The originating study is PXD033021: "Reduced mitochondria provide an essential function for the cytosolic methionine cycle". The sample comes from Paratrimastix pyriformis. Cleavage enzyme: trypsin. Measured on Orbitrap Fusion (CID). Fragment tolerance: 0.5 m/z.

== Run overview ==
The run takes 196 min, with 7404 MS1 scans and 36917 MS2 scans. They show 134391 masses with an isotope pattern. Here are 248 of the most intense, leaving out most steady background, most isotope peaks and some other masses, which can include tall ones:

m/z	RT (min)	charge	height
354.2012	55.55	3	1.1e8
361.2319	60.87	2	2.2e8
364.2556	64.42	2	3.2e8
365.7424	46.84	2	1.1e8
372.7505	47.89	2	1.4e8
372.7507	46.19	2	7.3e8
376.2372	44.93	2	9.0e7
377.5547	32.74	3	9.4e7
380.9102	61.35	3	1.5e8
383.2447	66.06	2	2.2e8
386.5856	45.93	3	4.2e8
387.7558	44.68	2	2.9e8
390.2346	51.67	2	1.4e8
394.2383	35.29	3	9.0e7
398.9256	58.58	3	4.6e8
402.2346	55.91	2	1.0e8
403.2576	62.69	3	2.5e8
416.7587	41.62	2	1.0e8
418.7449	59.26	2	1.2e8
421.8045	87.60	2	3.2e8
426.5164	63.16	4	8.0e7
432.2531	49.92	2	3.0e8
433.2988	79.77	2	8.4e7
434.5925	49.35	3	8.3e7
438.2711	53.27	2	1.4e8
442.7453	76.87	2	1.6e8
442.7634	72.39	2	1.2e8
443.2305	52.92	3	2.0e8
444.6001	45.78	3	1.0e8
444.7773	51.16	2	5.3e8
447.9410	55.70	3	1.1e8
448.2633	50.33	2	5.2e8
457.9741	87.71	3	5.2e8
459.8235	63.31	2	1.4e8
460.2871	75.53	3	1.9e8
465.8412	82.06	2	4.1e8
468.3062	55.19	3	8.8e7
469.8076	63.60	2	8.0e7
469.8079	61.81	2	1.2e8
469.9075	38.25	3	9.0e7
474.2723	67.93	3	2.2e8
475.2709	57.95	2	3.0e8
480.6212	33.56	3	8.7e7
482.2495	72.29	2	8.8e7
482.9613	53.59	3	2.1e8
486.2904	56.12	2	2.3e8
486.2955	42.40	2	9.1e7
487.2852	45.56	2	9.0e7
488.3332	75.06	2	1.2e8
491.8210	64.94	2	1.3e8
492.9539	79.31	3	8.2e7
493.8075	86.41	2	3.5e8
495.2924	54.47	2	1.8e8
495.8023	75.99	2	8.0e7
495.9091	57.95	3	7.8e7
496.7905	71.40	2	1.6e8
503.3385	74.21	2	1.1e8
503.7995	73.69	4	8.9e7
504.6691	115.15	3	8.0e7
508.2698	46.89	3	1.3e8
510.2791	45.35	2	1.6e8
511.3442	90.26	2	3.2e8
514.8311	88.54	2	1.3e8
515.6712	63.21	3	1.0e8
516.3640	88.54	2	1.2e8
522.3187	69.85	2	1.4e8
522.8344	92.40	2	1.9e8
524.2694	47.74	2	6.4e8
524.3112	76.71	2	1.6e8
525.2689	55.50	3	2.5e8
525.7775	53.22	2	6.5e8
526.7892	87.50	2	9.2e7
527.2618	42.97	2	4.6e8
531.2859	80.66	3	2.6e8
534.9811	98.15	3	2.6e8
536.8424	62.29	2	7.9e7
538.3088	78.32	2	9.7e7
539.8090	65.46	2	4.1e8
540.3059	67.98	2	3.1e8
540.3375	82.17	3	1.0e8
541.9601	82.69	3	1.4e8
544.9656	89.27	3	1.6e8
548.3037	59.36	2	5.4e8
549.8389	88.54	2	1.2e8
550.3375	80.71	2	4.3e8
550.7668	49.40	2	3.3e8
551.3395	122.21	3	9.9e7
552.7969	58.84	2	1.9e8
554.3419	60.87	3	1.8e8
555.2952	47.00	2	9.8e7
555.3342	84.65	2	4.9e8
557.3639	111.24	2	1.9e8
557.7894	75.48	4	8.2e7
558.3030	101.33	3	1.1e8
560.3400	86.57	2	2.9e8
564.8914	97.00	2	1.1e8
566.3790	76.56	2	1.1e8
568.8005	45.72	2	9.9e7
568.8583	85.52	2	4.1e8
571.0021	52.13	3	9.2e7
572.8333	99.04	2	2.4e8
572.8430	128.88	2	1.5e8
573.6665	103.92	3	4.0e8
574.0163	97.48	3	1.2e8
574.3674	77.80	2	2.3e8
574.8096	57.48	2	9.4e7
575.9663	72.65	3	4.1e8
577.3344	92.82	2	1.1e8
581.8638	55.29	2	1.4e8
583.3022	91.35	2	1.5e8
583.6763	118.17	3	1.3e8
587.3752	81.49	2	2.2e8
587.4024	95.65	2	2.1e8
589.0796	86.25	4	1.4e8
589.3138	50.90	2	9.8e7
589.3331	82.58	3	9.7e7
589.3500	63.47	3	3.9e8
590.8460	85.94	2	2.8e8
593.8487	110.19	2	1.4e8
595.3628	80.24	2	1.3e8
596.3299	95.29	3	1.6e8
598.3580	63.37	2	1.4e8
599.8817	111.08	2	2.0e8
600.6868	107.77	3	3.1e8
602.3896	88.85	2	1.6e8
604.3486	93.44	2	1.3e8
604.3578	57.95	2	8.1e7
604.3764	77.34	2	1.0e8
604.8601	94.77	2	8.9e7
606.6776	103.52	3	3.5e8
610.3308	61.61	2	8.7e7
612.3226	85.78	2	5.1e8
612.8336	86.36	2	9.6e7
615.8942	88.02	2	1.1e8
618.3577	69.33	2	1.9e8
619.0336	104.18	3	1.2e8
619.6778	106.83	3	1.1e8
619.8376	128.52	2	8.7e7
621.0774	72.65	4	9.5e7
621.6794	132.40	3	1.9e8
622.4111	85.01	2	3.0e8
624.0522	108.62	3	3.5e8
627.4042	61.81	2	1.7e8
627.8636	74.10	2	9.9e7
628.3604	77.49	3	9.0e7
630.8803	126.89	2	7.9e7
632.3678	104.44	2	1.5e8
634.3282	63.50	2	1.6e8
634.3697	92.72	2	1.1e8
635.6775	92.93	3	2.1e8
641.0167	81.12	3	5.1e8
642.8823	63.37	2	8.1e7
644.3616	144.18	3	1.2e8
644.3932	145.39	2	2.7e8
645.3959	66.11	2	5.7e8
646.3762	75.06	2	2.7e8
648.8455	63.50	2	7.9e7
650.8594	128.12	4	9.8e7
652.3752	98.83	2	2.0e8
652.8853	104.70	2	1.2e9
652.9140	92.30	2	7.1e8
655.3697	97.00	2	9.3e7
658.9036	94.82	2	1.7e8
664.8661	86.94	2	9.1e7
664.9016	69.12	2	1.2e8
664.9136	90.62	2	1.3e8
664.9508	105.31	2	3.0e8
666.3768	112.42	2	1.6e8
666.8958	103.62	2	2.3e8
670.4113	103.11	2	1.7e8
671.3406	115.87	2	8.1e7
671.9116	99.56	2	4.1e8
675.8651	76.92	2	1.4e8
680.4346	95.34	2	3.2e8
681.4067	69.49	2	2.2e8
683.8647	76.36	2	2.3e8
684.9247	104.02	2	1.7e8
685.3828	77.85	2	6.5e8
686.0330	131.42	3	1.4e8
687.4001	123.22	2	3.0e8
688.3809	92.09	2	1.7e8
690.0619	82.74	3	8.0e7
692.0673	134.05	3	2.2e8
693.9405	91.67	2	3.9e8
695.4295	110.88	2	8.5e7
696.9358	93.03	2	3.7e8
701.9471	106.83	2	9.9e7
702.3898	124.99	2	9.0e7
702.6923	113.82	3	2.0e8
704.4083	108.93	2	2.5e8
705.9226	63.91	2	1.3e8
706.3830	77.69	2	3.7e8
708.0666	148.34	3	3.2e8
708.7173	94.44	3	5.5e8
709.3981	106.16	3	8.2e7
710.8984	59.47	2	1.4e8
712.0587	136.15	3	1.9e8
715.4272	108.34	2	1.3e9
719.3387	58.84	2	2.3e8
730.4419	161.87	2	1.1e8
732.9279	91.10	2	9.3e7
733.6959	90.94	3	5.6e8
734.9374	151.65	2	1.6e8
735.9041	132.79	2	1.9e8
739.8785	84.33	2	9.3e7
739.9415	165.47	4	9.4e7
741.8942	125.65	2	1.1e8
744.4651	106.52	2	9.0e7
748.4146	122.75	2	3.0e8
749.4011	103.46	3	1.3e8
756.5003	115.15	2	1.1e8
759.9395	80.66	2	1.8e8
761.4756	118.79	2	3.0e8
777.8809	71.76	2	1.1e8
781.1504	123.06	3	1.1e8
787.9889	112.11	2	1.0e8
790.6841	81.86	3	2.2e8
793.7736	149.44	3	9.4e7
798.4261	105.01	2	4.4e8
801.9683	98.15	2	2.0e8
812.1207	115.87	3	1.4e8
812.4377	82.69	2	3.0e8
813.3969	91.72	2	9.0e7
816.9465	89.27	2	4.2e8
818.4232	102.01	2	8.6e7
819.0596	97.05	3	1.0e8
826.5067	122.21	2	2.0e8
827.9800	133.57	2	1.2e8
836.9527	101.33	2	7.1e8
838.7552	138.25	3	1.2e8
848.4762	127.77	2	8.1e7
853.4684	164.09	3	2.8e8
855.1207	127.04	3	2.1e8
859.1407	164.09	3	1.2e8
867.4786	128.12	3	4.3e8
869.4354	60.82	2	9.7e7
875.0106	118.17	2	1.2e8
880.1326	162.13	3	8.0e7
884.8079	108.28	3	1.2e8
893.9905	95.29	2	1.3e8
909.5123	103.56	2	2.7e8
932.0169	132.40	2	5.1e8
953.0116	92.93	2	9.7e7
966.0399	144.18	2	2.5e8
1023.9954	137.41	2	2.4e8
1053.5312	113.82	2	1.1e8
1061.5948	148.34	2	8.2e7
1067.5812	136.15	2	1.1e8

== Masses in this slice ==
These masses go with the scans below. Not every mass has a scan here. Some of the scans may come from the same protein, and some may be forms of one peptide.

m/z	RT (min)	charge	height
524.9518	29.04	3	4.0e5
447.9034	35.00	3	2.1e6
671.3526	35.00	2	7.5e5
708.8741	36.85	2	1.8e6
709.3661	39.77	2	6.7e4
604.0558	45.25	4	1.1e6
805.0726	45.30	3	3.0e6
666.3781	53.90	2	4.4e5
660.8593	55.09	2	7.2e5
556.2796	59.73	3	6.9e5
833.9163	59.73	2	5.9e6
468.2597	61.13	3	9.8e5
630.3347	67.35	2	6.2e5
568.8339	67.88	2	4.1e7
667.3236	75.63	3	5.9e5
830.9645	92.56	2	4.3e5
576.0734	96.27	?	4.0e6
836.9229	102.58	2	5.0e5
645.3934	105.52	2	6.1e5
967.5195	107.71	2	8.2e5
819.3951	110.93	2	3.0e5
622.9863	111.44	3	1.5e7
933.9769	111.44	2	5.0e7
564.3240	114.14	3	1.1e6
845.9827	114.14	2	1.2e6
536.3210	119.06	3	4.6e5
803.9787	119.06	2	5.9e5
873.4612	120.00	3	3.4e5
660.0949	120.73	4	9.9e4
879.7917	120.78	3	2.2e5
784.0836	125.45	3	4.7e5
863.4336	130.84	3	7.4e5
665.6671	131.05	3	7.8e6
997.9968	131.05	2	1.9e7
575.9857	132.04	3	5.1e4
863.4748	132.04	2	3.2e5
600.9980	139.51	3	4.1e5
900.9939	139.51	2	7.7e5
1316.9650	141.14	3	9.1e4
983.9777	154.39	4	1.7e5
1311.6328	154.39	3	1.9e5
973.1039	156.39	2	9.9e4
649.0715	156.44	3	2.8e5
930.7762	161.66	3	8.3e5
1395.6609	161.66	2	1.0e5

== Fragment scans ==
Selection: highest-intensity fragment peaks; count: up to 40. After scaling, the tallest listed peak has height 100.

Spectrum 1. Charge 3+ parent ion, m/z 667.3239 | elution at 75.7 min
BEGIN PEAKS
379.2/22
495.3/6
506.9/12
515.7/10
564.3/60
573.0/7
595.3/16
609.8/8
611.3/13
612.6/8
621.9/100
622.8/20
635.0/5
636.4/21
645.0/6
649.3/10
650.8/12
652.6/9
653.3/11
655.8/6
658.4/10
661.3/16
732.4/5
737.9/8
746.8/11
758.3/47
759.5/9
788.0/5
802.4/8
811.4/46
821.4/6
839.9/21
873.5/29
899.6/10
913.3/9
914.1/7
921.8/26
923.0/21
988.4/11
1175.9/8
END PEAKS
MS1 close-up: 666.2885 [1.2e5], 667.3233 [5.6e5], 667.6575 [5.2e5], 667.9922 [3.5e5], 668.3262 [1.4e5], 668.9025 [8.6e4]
First choice: [+229.1629]-ERLPTGEDDYSEGFR
Conf.: 0.99
Assigned peaks: 379.2 y3, 595.3 y5, 758.3 y6, 873.5 y7, 988.4 y8, 821.4 y14++, 506.9 b7++, 564.3 b8++, 621.9 b9++, 746.8 b11++, 811.4 b12++, 839.9 b13++, 913.3 b14++, 737.9 b11-H2O++, 802.4 b12-H2O++

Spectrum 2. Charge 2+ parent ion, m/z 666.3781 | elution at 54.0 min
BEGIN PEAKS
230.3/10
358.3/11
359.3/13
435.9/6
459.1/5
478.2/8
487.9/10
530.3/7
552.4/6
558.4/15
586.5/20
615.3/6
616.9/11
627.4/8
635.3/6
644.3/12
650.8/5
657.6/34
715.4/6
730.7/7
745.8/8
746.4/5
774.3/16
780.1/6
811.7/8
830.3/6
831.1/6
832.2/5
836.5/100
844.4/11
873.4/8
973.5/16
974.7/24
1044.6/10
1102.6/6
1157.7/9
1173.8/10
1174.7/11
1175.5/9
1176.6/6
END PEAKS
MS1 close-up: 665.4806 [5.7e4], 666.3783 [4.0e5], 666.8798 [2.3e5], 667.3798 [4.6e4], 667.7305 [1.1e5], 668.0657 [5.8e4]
First choice: [+229.1629]-QTVGAGTEAIR
Conf.: 0.99
Assigned peaks: 359.3 y3, 774.3 y8, 873.4 y9, 974.7 y10, 487.9 y10++, 358.3 b1, 459.1 b2, 558.4 b3, 615.3 b4, 844.4 b7, 973.5 b8, 1044.6 b9, 1157.7 b10, 530.3 a3, 715.4 a6, 657.6 parent-H2O++

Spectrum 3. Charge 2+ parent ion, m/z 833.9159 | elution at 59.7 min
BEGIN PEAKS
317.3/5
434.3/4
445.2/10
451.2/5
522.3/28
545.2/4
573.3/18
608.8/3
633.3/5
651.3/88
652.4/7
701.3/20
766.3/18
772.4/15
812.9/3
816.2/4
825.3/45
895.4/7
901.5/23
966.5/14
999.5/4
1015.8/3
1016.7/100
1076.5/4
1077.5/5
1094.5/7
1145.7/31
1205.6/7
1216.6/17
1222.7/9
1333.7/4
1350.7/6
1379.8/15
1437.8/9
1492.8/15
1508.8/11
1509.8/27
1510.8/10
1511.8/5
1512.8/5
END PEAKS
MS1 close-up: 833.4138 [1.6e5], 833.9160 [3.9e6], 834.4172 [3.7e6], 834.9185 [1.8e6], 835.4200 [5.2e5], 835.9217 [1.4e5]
First choice: [+229.1629]-SQQQAEDEAYLR
Conf.: 0.99
Assigned peaks: 451.2 y3, 522.3 y4, 651.3 y5, 766.3 y6, 895.4 y7, 966.5 y8, 1094.5 y9, 1222.7 y10, 1350.7 y11, 317.3 b1, 445.2 b2, 573.3 b3, 701.3 b4, 772.4 b5, 901.5 b6, 1016.7 b7, 1145.7 b8, 1216.6 b9, 1379.8 b10, 1492.8 b11, 434.3 y3-NH3, 633.3 y5-H2O, 1076.5 y9-H2O, 1077.5 y9-NH3, 1205.6 y10-NH3, 1333.7 y11-NH3, 999.5 b7-NH3, 545.2 a3, 825.3 parent-H2O++, 652.4 y5 13C

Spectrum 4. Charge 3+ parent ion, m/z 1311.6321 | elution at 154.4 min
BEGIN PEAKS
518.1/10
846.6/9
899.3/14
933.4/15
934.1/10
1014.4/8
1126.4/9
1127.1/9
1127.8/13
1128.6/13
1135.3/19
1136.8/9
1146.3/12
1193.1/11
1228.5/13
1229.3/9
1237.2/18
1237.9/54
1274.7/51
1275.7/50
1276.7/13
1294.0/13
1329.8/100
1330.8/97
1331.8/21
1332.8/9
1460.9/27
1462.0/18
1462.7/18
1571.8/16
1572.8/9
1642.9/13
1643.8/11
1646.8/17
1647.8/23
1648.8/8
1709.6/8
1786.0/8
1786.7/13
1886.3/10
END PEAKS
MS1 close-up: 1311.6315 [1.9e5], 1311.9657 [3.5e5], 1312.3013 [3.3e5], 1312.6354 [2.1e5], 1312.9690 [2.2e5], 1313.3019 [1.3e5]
First choice: [+229.1629]-YNSGTFGGNFPSLALESESVDAMPAEVSSQLTANGR
Conf.: 0.90
Assigned peaks: 846.6 y8, 1329.8 y13, 1646.8 y16, 1146.3 y22++, 1237.9 y24++, 1127.8 b9, 1274.7 b10, 1571.8 b13, 1642.9 b14, 1237.2 b22++, 1014.4 y10-H2O, 1229.3 y24-H2O++, 1135.3 b20-H2O++, 1460.9 y14 or y28++, 1275.7 b10 13C, 1330.8 y13 13C, 1572.8 b13 13C, 1643.8 b14 13C

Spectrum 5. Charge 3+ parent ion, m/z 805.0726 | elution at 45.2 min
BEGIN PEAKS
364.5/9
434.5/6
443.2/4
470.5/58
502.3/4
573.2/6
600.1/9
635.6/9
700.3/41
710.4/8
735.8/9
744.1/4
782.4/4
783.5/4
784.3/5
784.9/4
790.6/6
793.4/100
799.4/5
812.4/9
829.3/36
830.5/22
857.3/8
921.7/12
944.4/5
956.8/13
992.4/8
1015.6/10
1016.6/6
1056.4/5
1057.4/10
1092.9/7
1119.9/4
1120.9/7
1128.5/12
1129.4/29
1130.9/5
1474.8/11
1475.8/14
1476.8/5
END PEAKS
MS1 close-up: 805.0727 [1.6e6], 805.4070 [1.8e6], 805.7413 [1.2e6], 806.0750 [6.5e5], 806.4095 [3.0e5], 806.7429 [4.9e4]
First choice: [+229.1629]-AAAQRPDTSAAEADQQAAQQR
Conf.: 0.99
Assigned peaks: 502.3 y4, 829.3 y7, 944.4 y8, 1015.6 y9, 1474.8 y14, 1057.4 y20++, 443.2 b3, 364.5 b5++, 470.5 b7++, 600.1 b10++, 635.6 b11++, 700.3 b12++, 735.8 b13++, 793.4 b14++, 857.3 b15++, 956.8 b17++, 992.4 b18++, 1056.4 b19++, 1119.9 b20++, 812.4 y7-NH3, 710.4 b5-NH3, 799.4 parent-H2O+++, 830.5 y7 13C, 1016.6 y9 13C

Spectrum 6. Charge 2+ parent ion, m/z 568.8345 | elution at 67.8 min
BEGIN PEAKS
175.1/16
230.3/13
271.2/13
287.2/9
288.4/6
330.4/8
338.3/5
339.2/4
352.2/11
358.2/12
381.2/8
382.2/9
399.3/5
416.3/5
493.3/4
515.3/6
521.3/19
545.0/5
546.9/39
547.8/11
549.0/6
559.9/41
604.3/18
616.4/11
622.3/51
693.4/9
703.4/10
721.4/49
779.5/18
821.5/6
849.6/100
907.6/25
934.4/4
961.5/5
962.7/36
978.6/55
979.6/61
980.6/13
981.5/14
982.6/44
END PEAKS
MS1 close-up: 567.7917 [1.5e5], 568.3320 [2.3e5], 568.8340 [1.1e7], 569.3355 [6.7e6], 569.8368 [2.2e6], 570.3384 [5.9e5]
First choice: [+229.1629]-GAYTVQLR
Conf.: 0.99
Assigned peaks: 175.1 y1, 416.3 y3, 515.3 y4, 616.4 y5, 779.5 y6, 287.2 b1, 358.2 b2, 521.3 b3, 622.3 b4, 721.4 b5, 849.6 b6, 962.7 b7, 271.2 y2-NH3, 399.3 y3-NH3, 381.2 y6-H2O++, 604.3 b4-H2O, 703.4 b5-H2O, 330.4 a2, 493.3 a3, 693.4 a5, 821.5 a6, 559.9 parent-H2O++

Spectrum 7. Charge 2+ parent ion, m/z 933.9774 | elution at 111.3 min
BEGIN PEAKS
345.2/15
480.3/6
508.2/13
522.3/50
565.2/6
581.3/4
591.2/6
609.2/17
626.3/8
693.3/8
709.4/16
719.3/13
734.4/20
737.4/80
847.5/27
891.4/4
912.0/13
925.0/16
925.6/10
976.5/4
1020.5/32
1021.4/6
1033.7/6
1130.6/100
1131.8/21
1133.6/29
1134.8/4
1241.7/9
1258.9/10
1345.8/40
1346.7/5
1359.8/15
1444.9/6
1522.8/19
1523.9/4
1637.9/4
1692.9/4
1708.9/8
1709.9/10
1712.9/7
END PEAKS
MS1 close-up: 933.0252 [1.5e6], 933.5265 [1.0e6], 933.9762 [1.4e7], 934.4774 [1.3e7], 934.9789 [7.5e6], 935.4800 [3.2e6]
First choice: [+229.1629]-DYTQPGELPDVTFR
Conf.: 0.99
Assigned peaks: 522.3 y4, 734.4 y6, 847.5 y7, 976.5 y8, 1033.7 y9, 1130.6 y10, 1258.9 y11, 1359.8 y12, 1522.8 y13, 345.2 b1, 508.2 b2, 609.2 b3, 737.4 b4, 891.4 b6, 1020.5 b7, 1133.6 b8, 1345.8 b10, 1444.9 b11, 1692.9 b13, 1241.7 y11-NH3, 591.2 b3-H2O, 719.3 b4-H2O, 480.3 a2, 581.3 a3, 709.4 a4, 925.0 parent-H2O++, 1021.4 b7 13C, 1131.8 y10 13C, 1134.8 b8 13C, 1346.7 b10 13C, 1523.9 y13 13C

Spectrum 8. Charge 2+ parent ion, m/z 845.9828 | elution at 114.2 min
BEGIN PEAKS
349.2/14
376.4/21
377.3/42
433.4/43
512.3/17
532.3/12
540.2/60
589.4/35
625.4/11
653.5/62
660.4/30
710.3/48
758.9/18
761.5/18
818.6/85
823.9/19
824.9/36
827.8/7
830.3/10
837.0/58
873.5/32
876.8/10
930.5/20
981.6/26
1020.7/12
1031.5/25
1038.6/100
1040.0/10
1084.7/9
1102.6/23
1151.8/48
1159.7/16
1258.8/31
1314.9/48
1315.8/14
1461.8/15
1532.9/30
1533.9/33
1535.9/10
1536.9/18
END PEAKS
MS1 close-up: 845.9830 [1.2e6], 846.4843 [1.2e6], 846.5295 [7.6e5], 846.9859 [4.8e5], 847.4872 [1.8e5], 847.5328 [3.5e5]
First choice: [+229.1629]-FYLGYGTAGVGK[+229.1629]
Conf.: 0.99
Assigned peaks: 376.4 y1, 433.4 y2, 532.3 y3, 589.4 y4, 660.4 y5, 761.5 y6, 818.6 y7, 981.6 y8, 1038.6 y9, 1151.8 y10, 1314.9 y11, 377.3 b1, 540.2 b2, 653.5 b3, 710.3 b4, 873.5 b5, 930.5 b6, 1031.5 b7, 1102.6 b8, 1159.7 b9, 1258.8 b10, 1020.7 y9-H2O, 1084.7 b8-H2O, 349.2 a1, 512.3 a2, 625.4 a3, 837.0 parent-H2O++

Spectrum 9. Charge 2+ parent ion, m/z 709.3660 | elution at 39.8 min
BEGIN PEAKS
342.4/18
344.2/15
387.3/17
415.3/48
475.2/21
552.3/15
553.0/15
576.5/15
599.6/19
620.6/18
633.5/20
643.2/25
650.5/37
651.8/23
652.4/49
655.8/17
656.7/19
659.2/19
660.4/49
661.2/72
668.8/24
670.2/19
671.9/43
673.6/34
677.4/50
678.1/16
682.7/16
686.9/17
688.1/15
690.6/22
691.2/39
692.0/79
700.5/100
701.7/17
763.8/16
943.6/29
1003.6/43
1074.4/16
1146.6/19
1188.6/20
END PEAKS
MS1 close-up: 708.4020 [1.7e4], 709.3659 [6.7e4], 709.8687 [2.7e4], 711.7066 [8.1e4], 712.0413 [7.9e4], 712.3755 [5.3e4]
First choice: [+229.1629]-GGAPSTNQ[+0.9840]VSNR
Conf.: 0.55
Close rivals: [+229.1629]-GGAPSTN[+0.9840]QVSNR, 0.05
The site of the modification is ambiguous.
Assigned peaks under the best match: 1003.6 y9, 344.2 b2, 415.3 b3, 943.6 b8, 387.3 a3

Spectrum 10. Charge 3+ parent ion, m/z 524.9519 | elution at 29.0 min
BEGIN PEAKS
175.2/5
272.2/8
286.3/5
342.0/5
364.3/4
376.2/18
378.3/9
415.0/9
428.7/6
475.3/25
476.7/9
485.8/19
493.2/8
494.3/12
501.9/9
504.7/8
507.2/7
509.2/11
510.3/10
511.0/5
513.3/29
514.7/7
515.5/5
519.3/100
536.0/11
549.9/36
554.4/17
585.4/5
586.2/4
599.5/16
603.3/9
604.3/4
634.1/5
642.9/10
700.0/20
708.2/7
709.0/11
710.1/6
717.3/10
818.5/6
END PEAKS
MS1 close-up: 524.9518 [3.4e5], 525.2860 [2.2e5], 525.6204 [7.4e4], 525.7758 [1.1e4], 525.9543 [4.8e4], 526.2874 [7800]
First choice: [+229.1629]-RGGAPSTNQVSNR
Conf.: 0.99
Assigned peaks: 175.2 y1, 376.2 y3, 475.3 y4, 603.3 y5, 717.3 y6, 818.5 y7, 501.9 y9++, 286.3 b4++, 378.3 b6++, 428.7 b7++, 485.8 b8++, 549.9 b9++, 599.5 b10++, 642.9 b11++, 700.0 b12++, 272.2 y2-NH3, 554.4 b4-NH3, 476.7 b8-H2O++, 519.3 parent-H2O+++, 604.3 y5 13C

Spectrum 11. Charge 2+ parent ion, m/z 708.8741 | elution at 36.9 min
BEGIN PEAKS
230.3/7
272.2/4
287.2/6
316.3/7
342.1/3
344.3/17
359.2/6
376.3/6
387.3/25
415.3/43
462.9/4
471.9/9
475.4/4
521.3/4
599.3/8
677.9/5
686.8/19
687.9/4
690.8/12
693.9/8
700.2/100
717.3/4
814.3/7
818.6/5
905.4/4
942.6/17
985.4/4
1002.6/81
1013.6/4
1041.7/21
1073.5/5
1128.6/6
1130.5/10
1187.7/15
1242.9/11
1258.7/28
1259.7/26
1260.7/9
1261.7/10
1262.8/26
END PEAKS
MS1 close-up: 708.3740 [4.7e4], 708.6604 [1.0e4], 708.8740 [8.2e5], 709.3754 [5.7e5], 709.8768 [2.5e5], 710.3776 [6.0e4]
Compared with scan 10, the neutral mass is about 156.10 Da lighter. The peaks in common include that scan's y3, y4, y6 and y7.
First choice: [+229.1629]-GGAPSTNQVSNR
Conf.: 0.99
Assigned peaks: 376.3 y3, 475.4 y4, 717.3 y6, 818.6 y7, 905.4 y8, 1002.6 y9, 1073.5 y10, 1130.5 y11, 287.2 b1, 344.3 b2, 415.3 b3, 599.3 b5, 814.3 b7, 942.6 b8, 1041.7 b9, 1128.6 b10, 1242.9 b11, 272.2 y2-NH3, 985.4 y9-NH3, 316.3 a2, 387.3 a3, 1013.6 a9, 700.2 parent-H2O++

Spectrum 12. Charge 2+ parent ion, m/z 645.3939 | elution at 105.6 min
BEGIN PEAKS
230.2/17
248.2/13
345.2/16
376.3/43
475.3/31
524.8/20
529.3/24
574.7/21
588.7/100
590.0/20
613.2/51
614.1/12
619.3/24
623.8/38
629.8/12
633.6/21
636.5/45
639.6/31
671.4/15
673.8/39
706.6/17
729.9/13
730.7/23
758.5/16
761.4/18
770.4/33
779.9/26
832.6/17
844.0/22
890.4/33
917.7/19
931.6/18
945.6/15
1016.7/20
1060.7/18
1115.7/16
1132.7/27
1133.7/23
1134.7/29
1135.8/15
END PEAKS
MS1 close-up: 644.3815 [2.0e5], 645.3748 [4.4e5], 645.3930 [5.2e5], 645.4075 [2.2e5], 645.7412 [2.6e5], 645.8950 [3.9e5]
First choice: [+229.1629]-EQALVFVVR
Conf.: 0.90
Assigned peaks: 619.3 y5, 931.6 y8, 671.4 b4, 770.4 b5, 917.7 b6, 1016.7 b7, 1115.7 b8, 636.5 parent-H2O++

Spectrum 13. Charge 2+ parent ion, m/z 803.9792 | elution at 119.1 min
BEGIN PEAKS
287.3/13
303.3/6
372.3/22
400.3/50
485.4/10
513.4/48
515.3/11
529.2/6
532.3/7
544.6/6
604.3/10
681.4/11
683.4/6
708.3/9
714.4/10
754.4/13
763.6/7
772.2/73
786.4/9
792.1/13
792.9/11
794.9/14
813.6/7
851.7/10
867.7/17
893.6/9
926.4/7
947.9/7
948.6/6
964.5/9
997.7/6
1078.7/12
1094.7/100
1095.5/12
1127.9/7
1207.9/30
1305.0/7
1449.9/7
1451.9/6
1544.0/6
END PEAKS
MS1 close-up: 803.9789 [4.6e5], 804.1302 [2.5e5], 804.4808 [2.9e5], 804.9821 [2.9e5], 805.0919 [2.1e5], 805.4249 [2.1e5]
First choice: [+229.1629]-GLLPALVANPEAGR
Conf.: 0.99
Assigned peaks: 303.3 y3, 529.2 y5, 714.4 y7, 813.6 y8, 926.4 y9, 997.7 y10, 1094.7 y11, 1207.9 y12, 604.3 y12++, 287.3 b1, 400.3 b2, 513.4 b3, 681.4 b5, 893.6 b7, 964.5 b8, 1078.7 b9, 1305.0 b11, 372.3 a2, 485.4 a3, 794.9 parent-H2O++, 1095.5 y11 13C

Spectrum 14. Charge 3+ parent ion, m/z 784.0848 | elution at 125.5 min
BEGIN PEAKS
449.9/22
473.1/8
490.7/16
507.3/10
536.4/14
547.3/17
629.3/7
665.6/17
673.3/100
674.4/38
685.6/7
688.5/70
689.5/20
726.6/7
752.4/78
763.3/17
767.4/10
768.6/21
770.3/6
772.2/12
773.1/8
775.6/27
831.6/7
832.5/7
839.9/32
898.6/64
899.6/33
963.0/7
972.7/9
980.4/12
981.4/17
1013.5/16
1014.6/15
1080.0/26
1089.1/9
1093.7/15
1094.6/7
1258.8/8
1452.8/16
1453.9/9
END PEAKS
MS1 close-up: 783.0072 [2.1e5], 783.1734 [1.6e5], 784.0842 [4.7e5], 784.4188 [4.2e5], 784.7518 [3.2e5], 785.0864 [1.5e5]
First choice: [+229.1629]-GEAGEPPLLDEDPLPTTTIR
Conf.: 0.90
Assigned peaks: 688.5 y6, 898.6 y8, 449.9 y8++, 1013.5 y9, 507.3 y9++, 629.3 y11++, 839.9 y15++, 673.3 b5, 770.3 b6, 980.4 b8, 1093.7 b9, 547.3 b9++, 1452.8 b12, 775.6 b13++, 981.4 b17++, 752.4 b6-H2O, 972.7 b17-H2O++, 674.4 b5 13C, 689.5 y6 13C, 899.6 y8 13C, 1094.6 b9 13C, 1453.9 b12 13C

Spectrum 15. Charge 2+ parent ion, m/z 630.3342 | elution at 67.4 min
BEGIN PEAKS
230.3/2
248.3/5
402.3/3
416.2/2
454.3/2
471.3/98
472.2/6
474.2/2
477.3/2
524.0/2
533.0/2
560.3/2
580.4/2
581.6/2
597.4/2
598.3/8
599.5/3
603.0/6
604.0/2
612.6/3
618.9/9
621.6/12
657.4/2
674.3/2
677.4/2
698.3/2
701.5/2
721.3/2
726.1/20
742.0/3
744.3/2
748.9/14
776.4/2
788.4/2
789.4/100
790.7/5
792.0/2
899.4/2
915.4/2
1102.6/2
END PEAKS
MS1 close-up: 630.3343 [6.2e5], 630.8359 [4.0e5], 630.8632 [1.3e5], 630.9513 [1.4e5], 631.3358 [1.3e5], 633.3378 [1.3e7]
First choice: [+229.1629]-MLEADPAQR
Conf.: 0.65
Assigned peaks: 471.3 y4, 474.2 b2, 674.3 b4, 789.4 b5, 454.3 y4-NH3, 621.6 parent-H2O++, 472.2 y4 13C

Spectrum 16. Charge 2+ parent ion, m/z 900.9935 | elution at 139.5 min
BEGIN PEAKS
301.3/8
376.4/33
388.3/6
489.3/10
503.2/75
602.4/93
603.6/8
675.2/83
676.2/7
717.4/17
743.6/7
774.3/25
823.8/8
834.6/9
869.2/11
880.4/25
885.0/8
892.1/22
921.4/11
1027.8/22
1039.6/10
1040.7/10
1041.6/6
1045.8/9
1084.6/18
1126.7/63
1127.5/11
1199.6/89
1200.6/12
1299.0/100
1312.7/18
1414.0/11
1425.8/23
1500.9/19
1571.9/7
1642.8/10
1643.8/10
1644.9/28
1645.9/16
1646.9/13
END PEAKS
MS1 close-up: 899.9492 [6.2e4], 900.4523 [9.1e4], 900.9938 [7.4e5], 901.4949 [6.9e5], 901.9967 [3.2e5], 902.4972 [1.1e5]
First choice: [+229.1629]-ASDGDVFYDLLK[+229.1629]
Conf.: 0.99
Assigned peaks: 376.4 y1, 489.3 y2, 602.4 y3, 717.4 y4, 880.4 y5, 1027.8 y6, 1126.7 y7, 1299.0 y9, 1414.0 y10, 1500.9 y11, 301.3 b1, 388.3 b2, 503.2 b3, 675.2 b5, 774.3 b6, 921.4 b7, 1084.6 b8, 1199.6 b9, 1312.7 b10, 1425.8 b11, 892.1 parent-H2O++, 603.6 y3 13C, 676.2 b5 13C, 1200.6 b9 13C

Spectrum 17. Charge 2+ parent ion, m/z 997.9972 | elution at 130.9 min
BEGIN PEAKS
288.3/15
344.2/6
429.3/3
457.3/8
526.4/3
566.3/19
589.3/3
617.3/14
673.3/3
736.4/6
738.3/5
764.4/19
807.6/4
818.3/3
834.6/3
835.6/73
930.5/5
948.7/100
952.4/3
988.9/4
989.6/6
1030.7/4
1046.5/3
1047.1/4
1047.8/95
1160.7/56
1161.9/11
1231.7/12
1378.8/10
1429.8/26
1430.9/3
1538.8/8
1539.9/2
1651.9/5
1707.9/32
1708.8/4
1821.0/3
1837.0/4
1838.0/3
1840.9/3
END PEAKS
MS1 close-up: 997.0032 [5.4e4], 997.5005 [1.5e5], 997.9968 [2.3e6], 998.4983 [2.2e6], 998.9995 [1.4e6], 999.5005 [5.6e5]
First choice: [+229.1629]-NLC[+57.0215]FAPDLPGDYDLR
Conf.: 0.99
Assigned peaks: 288.3 y2, 566.3 y4, 738.3 y6, 948.7 y8, 1160.7 y10, 1231.7 y11, 1378.8 y12, 1538.8 y13, 1651.9 y14, 344.2 b1, 457.3 b2, 617.3 b3, 764.4 b4, 1047.8 b7, 1429.8 b11, 1707.9 b13, 1821.0 b14, 930.5 y8-H2O, 1046.5 y9-NH3, 1030.7 b7-NH3, 429.3 a2, 589.3 a3, 736.4 a4, 807.6 a5, 835.6 y7 or b5, 1430.9 b11 13C, 1539.9 y13 13C, 1708.8 b13 13C

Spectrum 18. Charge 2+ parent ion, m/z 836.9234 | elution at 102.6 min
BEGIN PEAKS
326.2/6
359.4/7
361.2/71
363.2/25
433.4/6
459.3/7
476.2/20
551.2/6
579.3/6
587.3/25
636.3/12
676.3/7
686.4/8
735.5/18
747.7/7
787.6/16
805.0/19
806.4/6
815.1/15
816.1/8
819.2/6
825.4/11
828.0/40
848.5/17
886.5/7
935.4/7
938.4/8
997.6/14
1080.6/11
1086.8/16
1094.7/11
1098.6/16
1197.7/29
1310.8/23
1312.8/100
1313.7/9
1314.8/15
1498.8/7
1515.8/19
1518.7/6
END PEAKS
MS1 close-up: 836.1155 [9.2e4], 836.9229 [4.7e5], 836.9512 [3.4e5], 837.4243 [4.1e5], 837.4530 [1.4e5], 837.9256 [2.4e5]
First choice: [+229.1629]-EGYGVLSYVN[+0.9840]GER
Conf.: 0.99
Assigned peaks: 361.2 y3, 476.2 y4, 825.4 y7, 938.4 y8, 1094.7 y10, 1314.8 y12, 359.4 b1, 579.3 b3, 636.3 b4, 735.5 b5, 848.5 b6, 935.4 b7, 1098.6 b8, 1197.7 b9, 1312.8 b10, 1498.8 b12, 459.3 y4-NH3, 1080.6 b8-H2O, 551.2 a3, 828.0 parent-H2O++, 1313.7 b10 13C

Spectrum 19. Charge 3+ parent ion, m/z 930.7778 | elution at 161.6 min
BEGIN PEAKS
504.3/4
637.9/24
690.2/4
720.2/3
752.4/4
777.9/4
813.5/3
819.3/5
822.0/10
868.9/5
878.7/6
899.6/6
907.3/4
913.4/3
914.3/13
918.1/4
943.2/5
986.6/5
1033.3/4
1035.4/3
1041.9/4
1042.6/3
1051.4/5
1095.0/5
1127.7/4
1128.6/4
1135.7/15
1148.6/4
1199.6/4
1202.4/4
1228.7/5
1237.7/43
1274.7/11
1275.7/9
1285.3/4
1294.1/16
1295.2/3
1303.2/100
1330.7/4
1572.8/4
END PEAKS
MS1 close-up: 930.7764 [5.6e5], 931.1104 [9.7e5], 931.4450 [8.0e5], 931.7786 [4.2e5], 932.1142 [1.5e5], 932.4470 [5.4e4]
Compared with scan 4, this peptide measures about 1142.56 Da lighter. Recurring here: scan 4's b9 and b10. Moved by the same mass: that scan's y16 to 504.3 (y5 here).
First choice: [+229.1629]-YNSGTFGGNFPSLALESESVDAMPA
Conf.: 0.90
Assigned peaks: 504.3 y5, 819.3 y8, 1035.4 y10, 1148.6 y11, 752.4 b5, 899.6 b6, 1127.7 b9, 1274.7 b10, 637.9 b10++, 822.0 b14++, 878.7 b15++, 943.2 b16++, 986.6 b17++, 1294.1 b23-H2O++ or b23-NH3++, 1275.7 b10 13C

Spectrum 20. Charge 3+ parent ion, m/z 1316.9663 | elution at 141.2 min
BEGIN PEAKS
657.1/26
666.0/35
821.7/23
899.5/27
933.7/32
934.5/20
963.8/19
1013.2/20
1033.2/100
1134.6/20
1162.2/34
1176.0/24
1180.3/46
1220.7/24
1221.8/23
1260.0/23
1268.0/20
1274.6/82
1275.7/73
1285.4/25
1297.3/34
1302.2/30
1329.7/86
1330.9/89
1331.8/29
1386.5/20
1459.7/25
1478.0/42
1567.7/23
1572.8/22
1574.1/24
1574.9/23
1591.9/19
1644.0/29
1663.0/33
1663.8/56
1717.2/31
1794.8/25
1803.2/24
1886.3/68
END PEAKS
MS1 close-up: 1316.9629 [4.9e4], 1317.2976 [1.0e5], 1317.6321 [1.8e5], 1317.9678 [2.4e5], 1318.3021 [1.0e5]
Relative to scan 4, the neutral mass is about 16.00 Da heavier. Recurring here: scan 4's b10 and y13. Moved by the same mass: scan 4's y16 to 1663.0.
First choice: [+229.1629]-YNSGTFGGNFPSLALESESVDAM[+15.9949]PAEVSSQLTANGR
Conf.: 0.60
Assigned peaks: 933.7 y9, 1329.7 y13, 1663.0 y16, 1033.2 y20++, 899.5 b6, 1274.6 b10, 1275.7 b10 13C, 1330.9 y13 13C

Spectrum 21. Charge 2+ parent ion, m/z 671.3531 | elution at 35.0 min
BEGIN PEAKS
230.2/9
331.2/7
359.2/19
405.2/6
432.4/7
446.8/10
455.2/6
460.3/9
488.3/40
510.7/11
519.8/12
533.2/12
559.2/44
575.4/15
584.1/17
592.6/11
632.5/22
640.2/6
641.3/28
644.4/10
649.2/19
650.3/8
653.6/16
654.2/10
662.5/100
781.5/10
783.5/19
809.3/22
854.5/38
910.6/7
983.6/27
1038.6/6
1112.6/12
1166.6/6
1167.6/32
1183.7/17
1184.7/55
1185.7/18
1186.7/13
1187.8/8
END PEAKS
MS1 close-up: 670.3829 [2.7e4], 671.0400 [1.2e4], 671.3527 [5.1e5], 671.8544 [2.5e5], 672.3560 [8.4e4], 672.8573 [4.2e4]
First choice: [+229.1629]-EEALHTQER
Conf.: 0.99
Assigned peaks: 432.4 y3, 533.2 y4, 783.5 y6, 854.5 y7, 983.6 y8, 359.2 b1, 488.3 b2, 559.2 b3, 809.3 b5, 405.2 b5++, 910.6 b6, 1038.6 b7, 519.8 b7++, 1167.6 b8, 331.2 a1, 460.3 a2, 644.4 a4, 662.5 parent-H2O++

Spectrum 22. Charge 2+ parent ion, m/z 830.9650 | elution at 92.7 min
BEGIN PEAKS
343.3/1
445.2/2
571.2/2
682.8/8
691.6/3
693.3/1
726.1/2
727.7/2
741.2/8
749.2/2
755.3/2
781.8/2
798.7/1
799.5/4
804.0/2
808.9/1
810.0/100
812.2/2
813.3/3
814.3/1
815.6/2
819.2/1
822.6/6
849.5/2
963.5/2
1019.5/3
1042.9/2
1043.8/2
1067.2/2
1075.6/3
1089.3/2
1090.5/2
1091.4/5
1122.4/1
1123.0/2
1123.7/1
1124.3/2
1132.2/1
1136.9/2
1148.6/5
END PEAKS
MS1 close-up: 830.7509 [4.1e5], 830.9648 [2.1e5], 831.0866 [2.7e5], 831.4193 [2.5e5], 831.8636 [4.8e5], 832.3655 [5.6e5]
First choice: [+229.1629]-SQQEFIQPIVSR
Conf.: 0.90
Assigned peaks: 1090.5 b7

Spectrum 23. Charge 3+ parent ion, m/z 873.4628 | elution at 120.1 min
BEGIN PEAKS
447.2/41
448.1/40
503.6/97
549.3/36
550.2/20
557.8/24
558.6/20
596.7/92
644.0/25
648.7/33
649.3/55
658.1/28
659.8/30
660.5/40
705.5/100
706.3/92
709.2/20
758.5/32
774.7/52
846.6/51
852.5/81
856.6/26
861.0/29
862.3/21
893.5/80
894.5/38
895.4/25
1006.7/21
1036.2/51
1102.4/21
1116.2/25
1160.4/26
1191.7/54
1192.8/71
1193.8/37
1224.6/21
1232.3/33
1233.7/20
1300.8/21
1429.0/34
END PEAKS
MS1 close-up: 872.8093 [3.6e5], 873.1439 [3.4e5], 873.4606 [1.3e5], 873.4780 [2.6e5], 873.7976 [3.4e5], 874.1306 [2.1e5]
First choice: [+229.1629]-NIC[+57.0215]SEPALVTLPSNPPC[+57.0215]YK[+229.1629]
Conf.: 0.60
Assigned peaks: 1191.7 y8, 557.8 b8++, 658.1 b10++, 644.0 y9-H2O++, 705.5 b11-H2O++, 893.5 y5 or y14++

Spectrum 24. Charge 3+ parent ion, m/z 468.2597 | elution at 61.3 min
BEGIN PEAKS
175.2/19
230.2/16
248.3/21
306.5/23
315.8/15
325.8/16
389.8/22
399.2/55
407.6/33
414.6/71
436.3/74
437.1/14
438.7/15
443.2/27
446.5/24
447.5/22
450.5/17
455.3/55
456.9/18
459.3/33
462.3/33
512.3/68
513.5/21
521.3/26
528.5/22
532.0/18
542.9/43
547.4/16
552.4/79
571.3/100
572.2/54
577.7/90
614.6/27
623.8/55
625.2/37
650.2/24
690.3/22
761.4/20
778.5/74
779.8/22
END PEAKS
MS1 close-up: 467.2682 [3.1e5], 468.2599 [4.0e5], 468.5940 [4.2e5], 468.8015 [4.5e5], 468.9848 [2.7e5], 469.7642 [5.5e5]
First choice: [+229.1629]-QYEQILSHR
Conf.: 0.99
Assigned peaks: 175.2 y1, 399.2 y3, 512.3 y4, 625.2 y5, 521.3 b2, 650.2 b3, 325.8 b3++, 778.5 b4, 389.8 b4++, 446.5 b5++, 761.4 b4-NH3, 462.3 parent-H2O+++

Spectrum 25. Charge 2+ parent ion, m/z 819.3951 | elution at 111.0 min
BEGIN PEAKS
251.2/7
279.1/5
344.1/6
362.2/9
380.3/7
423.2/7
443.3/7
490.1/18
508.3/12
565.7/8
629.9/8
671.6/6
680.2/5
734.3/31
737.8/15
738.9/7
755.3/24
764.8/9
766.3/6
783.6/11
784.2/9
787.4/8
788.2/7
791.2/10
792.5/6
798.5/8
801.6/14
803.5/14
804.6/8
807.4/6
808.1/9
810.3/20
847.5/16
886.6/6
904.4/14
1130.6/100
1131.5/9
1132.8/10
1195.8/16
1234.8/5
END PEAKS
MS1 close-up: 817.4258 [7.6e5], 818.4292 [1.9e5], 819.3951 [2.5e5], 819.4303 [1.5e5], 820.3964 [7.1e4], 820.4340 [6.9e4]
Compared with scan 7, the neutral mass is about 229.16 Da lighter. Shared peaks include that scan's y6, y7 and y10. Moved by the same mass: that scan's b2 to 279.1, b3 to 380.3, b4 to 508.3, b7 to 791.2, b8 to 904.4.
First choice: DYTQPGELPDVTFR
Conf.: 0.90
Assigned peaks: 423.2 y3, 734.3 y6, 847.5 y7, 1130.6 y10, 565.7 y10++, 629.9 y11++, 680.2 y12++, 279.1 b2, 380.3 b3, 508.3 b4, 791.2 b7, 904.4 b8, 362.2 b3-H2O, 490.1 b4-H2O, 251.2 a2, 810.3 parent-H2O++, 1131.5 y10 13C

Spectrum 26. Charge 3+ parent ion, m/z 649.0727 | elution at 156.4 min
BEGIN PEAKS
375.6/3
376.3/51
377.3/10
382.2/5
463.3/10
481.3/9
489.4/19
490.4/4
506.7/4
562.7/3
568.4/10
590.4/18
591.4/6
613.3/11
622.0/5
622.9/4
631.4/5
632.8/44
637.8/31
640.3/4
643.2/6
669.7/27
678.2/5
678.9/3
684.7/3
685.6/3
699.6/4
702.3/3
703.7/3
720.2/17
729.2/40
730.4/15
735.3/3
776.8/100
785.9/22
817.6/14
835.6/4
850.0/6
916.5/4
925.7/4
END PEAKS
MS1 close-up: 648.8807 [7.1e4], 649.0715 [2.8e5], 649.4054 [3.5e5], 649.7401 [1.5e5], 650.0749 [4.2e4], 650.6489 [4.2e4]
First choice: [+229.1629]-LENILLSETLTLK[+229.1629]
Conf.: 0.99
Assigned peaks: 376.3 y1, 489.4 y2, 590.4 y3, 703.7 y4, 699.6 b4, 925.7 b6, 463.3 b6++, 622.0 b9++, 729.2 b11++, 785.9 b12++, 568.4 b3-H2O, 669.7 b10-H2O++, 720.2 b11-H2O++, 776.8 b12-H2O++, 377.3 y1 13C, 490.4 y2 13C, 591.4 y3 13C

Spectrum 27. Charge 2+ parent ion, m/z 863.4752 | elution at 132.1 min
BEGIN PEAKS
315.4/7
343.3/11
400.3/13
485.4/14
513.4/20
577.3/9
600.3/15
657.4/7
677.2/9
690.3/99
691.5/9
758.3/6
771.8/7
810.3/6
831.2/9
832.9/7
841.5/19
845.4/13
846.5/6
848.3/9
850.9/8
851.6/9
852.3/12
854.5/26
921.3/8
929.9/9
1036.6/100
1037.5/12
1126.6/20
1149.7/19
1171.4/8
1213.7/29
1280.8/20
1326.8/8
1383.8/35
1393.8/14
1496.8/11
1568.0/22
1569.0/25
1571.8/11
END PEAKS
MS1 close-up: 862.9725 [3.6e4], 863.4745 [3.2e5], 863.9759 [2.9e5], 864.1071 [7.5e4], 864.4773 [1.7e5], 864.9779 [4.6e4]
First choice: [+229.1629]-LGLSGTYDLMLGTR
Conf.: 0.99
Assigned peaks: 577.3 y5, 690.3 y6, 1126.6 y10, 1213.7 y11, 1326.8 y12, 1383.8 y13, 343.3 b1, 400.3 b2, 513.4 b3, 657.4 b5, 758.3 b6, 1036.6 b8, 1149.7 b9, 1280.8 b10, 1393.8 b11, 315.4 a1, 485.4 a3, 854.5 parent-H2O++, 691.5 y6 13C, 1037.5 b8 13C

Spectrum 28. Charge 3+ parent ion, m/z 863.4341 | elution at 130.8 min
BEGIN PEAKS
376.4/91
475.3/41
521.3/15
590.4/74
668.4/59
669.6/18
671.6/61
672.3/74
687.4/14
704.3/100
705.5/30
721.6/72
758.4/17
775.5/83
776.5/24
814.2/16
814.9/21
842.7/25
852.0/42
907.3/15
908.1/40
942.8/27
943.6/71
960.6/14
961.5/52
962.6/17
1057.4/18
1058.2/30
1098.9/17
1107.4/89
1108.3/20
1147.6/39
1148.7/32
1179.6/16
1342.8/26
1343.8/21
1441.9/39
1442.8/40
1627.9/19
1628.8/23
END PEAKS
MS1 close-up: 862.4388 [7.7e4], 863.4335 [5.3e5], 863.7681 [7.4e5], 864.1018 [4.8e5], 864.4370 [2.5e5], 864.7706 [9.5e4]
First choice: [+229.1629]-YQFPN[+0.9840]GNQYVGEWANDVK[+229.1629]
Conf.: 0.65
Close rivals: [+229.1629]-YQFPNGN[+0.9840]QYVGEWANDVK[+229.1629], 0.15; [+229.1629]-YQFPNGNQ[+0.9840]YVGEWANDVK[+229.1629], 0.10
The site of the modification is ambiguous.
Assigned peaks under the best match: 376.4 y1, 475.3 y2, 590.4 y3, 704.3 y4, 775.5 y5, 961.5 y6, 1147.6 y8, 1098.9 y17++, 521.3 b2, 668.4 b3, 1179.6 b8, 1342.8 b9, 671.6 b9++, 1441.9 b10, 721.6 b10++, 1627.9 b12, 814.2 b12++, 907.3 b13++, 942.8 b14++, 1057.4 b16++, 1107.4 b17++, 687.4 y4-NH3, 758.4 y5-NH3, 776.5 y5 13C, 962.6 y6 13C, 1148.7 y8 13C, 1343.8 b9 13C, 1442.8 b10 13C, 1628.8 b12 13C

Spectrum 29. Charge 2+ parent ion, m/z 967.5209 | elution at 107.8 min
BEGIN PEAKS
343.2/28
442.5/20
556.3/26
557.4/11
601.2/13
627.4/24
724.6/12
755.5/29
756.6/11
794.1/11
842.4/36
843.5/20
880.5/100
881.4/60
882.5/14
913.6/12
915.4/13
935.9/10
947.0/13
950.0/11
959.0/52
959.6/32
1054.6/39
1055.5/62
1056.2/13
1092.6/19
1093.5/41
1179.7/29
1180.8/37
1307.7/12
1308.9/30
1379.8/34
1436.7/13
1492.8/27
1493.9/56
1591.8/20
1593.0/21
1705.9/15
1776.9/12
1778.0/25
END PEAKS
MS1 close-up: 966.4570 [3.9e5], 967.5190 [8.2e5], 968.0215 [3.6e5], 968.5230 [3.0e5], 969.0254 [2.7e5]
First choice: [+229.1629]-LVNAQSPDFAYVQPR
Conf.: 0.99
Assigned peaks: 880.5 y7, 1092.6 y9, 1179.7 y10, 1307.7 y11, 1492.8 y13, 1591.8 y14, 343.2 b1, 442.5 b2, 556.3 b3, 627.4 b4, 755.5 b5, 842.4 b6, 1054.6 b8, 959.0 parent-H2O++, 557.4 b3 13C, 756.6 b5 13C, 843.5 b6 13C, 881.4 y7 13C, 1593.0 y14 13C

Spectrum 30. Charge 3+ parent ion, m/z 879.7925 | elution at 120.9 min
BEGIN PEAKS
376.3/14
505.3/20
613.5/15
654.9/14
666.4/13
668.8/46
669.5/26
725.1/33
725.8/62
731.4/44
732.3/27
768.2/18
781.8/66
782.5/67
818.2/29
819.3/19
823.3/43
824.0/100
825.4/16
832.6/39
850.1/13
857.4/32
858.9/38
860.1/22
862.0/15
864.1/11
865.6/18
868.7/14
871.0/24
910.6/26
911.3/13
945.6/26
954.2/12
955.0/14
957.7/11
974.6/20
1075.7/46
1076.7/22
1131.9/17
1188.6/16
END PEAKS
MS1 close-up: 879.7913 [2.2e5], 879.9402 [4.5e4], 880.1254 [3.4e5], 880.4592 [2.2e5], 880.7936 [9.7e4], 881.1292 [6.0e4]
First choice: [+229.1629]-AFGFQC[+57.0215]MHQLITVGSPEEK[+229.1629]
Conf.: 0.90
Assigned peaks: 376.3 y1, 731.4 y4, 974.6 y7, 1075.7 y8, 1188.6 y9, 668.8 b9++, 725.8 b10++, 781.8 b11++, 832.6 b12++, 910.6 b14++, 954.2 b15++, 1131.9 b18++, 505.3 y2 or b3, 732.3 y4 13C, 1076.7 y8 13C

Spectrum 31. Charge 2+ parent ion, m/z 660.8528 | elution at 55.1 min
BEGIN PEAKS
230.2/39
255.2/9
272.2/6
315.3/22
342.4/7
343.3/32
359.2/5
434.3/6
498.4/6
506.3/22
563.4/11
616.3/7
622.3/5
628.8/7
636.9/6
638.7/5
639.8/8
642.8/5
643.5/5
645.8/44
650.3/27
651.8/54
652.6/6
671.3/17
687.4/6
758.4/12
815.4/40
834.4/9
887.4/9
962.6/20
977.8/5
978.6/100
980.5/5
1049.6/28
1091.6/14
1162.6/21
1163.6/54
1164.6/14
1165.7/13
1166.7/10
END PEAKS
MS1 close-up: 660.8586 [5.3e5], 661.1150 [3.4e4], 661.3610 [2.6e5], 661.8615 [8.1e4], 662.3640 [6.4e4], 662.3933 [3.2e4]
First choice: [+229.1629]-DSALAAETASR
Conf.: 0.90
Assigned peaks: 434.3 y4, 563.4 y5, 758.4 b6, 887.4 b7, 315.3 y3-H2O, 651.8 parent-H2O++

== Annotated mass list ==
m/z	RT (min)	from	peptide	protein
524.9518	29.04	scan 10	[+229.1629]-RGGAPSTNQVSNR	Membrane-associated protein (A0ABQ8UVC9)
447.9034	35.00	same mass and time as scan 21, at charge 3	[+229.1629]-EEALHTQER	Uncharacterized protein (A0ABQ8UQ68)
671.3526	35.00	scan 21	[+229.1629]-EEALHTQER	Uncharacterized protein (A0ABQ8UQ68)
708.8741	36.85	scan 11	[+229.1629]-GGAPSTNQVSNR	Membrane-associated protein (A0ABQ8UVC9)
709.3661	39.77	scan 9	[+229.1629]-GGAPSTNQ[+0.9840]VSNR (uncertain)	Membrane-associated protein (A0ABQ8UVC9), if the peptide is right
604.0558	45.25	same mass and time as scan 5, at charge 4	[+229.1629]-AAAQRPDTSAAEADQQAAQQR	Uncharacterized protein (A0ABQ8UQ68)
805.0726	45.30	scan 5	[+229.1629]-AAAQRPDTSAAEADQQAAQQR	Uncharacterized protein (A0ABQ8UQ68)
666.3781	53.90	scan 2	[+229.1629]-QTVGAGTEAIR	Kinesin motor domain-containing protein (A0ABQ8UHS4)
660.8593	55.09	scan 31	[+229.1629]-DSALAAETASR	Kinesin motor domain-containing protein (A0ABQ8UHS4)
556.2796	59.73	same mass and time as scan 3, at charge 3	[+229.1629]-SQQQAEDEAYLR	Uncharacterized protein (A0ABQ8UQ68)
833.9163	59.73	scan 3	[+229.1629]-SQQQAEDEAYLR	Uncharacterized protein (A0ABQ8UQ68)
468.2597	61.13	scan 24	[+229.1629]-QYEQILSHR	K Homology domain-containing protein (A0ABQ8UU73)
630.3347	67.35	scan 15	[+229.1629]-MLEADPAQR (uncertain)	Serine/threonine protein kinase (A0ABQ8UU69), if the peptide is right
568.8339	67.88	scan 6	[+229.1629]-GAYTVQLR	Membrane-associated protein (A0ABQ8UVC9)
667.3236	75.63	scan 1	[+229.1629]-ERLPTGEDDYSEGFR	Autophagy-related protein 2 (A0ABQ8UVF6)
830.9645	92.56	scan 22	[+229.1629]-SQQEFIQPIVSR	Autophagy-related protein 2 (A0ABQ8UVF6)
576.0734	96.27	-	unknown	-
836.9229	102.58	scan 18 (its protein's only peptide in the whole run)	[+229.1629]-EGYGVLSYVN[+0.9840]GER	Phosphatidylinositol-4-phosphate 5-kinase (A0ABQ8U762) (rests on one peptide)
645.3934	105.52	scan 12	[+229.1629]-EQALVFVVR	E3 ubiquitin-protein ligase (A0ABQ8UMF3)
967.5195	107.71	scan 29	[+229.1629]-LVNAQSPDFAYVQPR	Membrane-associated protein (A0ABQ8UVC9)
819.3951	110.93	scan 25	DYTQPGELPDVTFR	Membrane-associated protein (A0ABQ8UVC9)
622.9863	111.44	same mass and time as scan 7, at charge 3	[+229.1629]-DYTQPGELPDVTFR	Membrane-associated protein (A0ABQ8UVC9)
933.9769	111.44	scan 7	[+229.1629]-DYTQPGELPDVTFR	Membrane-associated protein (A0ABQ8UVC9)
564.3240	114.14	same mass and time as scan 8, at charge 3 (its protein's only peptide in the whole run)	[+229.1629]-FYLGYGTAGVGK[+229.1629]	TM2 domain-containing protein (A0ABQ8UPD3) (rests on one peptide)
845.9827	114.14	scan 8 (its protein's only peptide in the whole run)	[+229.1629]-FYLGYGTAGVGK[+229.1629]	TM2 domain-containing protein (A0ABQ8UPD3) (rests on one peptide)
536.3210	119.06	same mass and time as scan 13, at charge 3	[+229.1629]-GLLPALVANPEAGR	Kinesin motor domain-containing protein (A0ABQ8UHS4)
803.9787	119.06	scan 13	[+229.1629]-GLLPALVANPEAGR	Kinesin motor domain-containing protein (A0ABQ8UHS4)
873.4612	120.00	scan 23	[+229.1629]-NIC[+57.0215]SEPALVTLPSNPPC[+57.0215]YK[+229.1629] (uncertain)	E3 ubiquitin-protein ligase (A0ABQ8UMF3), if the peptide is right
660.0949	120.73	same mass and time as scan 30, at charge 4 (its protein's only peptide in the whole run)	[+229.1629]-AFGFQC[+57.0215]MHQLITVGSPEEK[+229.1629]	ubiquitinyl hydrolase 1 (A0ABQ8UF92) (rests on one peptide)
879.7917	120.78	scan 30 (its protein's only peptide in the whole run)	[+229.1629]-AFGFQC[+57.0215]MHQLITVGSPEEK[+229.1629]	ubiquitinyl hydrolase 1 (A0ABQ8UF92) (rests on one peptide)
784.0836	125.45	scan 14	[+229.1629]-GEAGEPPLLDEDPLPTTTIR	Serine/threonine protein kinase (A0ABQ8UU69)
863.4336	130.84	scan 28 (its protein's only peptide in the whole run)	[+229.1629]-YQFPN[+0.9840]GNQYVGEWANDVK[+229.1629] (site uncertain)	Phosphatidylinositol-4-phosphate 5-kinase (A0ABQ8U762) (rests on one peptide)
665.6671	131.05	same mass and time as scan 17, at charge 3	[+229.1629]-NLC[+57.0215]FAPDLPGDYDLR	Membrane-associated protein (A0ABQ8UVC9)
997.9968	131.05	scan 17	[+229.1629]-NLC[+57.0215]FAPDLPGDYDLR	Membrane-associated protein (A0ABQ8UVC9)
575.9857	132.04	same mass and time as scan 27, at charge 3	[+229.1629]-LGLSGTYDLMLGTR	Membrane-associated protein (A0ABQ8UVC9)
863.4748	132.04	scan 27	[+229.1629]-LGLSGTYDLMLGTR	Membrane-associated protein (A0ABQ8UVC9)
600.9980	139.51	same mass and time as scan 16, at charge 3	[+229.1629]-ASDGDVFYDLLK[+229.1629]	Serine/threonine protein kinase (A0ABQ8UU69)
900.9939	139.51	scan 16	[+229.1629]-ASDGDVFYDLLK[+229.1629]	Serine/threonine protein kinase (A0ABQ8UU69)
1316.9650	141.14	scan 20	[+229.1629]-YNSGTFGGNFPSLALESESVDAM[+15.9949]PAEVSSQLTANGR (uncertain)	Membrane-associated protein (A0ABQ8UVC9), if the peptide is right
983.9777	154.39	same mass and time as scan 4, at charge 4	[+229.1629]-YNSGTFGGNFPSLALESESVDAMPAEVSSQLTANGR	Membrane-associated protein (A0ABQ8UVC9)
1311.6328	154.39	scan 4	[+229.1629]-YNSGTFGGNFPSLALESESVDAMPAEVSSQLTANGR	Membrane-associated protein (A0ABQ8UVC9)
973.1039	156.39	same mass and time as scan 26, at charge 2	[+229.1629]-LENILLSETLTLK[+229.1629]	Serine/threonine protein kinase (A0ABQ8UU69)
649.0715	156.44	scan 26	[+229.1629]-LENILLSETLTLK[+229.1629]	Serine/threonine protein kinase (A0ABQ8UU69)
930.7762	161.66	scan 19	[+229.1629]-YNSGTFGGNFPSLALESESVDAMPA	Membrane-associated protein (A0ABQ8UVC9)
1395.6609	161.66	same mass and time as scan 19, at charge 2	[+229.1629]-YNSGTFGGNFPSLALESESVDAMPA	Membrane-associated protein (A0ABQ8UVC9)

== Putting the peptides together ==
- Scans 1 and 22: 2 peptides of Autophagy-related protein 2 (PAPYR_332, A0ABQ8UVF6). These scans cover residues 2753-2764 and 2792-2806 of its 2972 residues.
- Scans 2, 13 and 31: 3 peptides of Kinesin motor domain-containing protein (PAPYR_7616, A0ABQ8UHS4). These scans cover residues 437-447, 542-552 and 593-606 of its 768 residues.
- Scans 3, 5 and 21: 3 peptides of Uncharacterized protein (PAPYR_2357, A0ABQ8UQ68). These scans cover residues 136-168 and 322-330 of its 537 residues.
- Scans 4, 6, 7, 10, 11, 17, 19, 25, 27 and 29: 9 peptides of Membrane-associated protein (PAPYR_1043, A0ABQ8UVC9). These scans cover residues 259-272, 284-297, 394-408, 690-725, 1166-1173, 1301-1315 and 1546-1558 of its 1609 residues. Scans 9 and 20 may belong here too.
- Scans 14, 16 and 26: 3 peptides of Serine/threonine protein kinase (PAPYR_3676, A0ABQ8UU69). These scans cover residues 143-155, 219-230 and 362-381 of its 471 residues. Scan 15 may belong here too.
- Scans 18 and 28: 2 peptides of Phosphatidylinositol-4-phosphate 5-kinase (PAPYR_9954, A0ABQ8U762). These scans cover residues 184-214 of its 953 residues.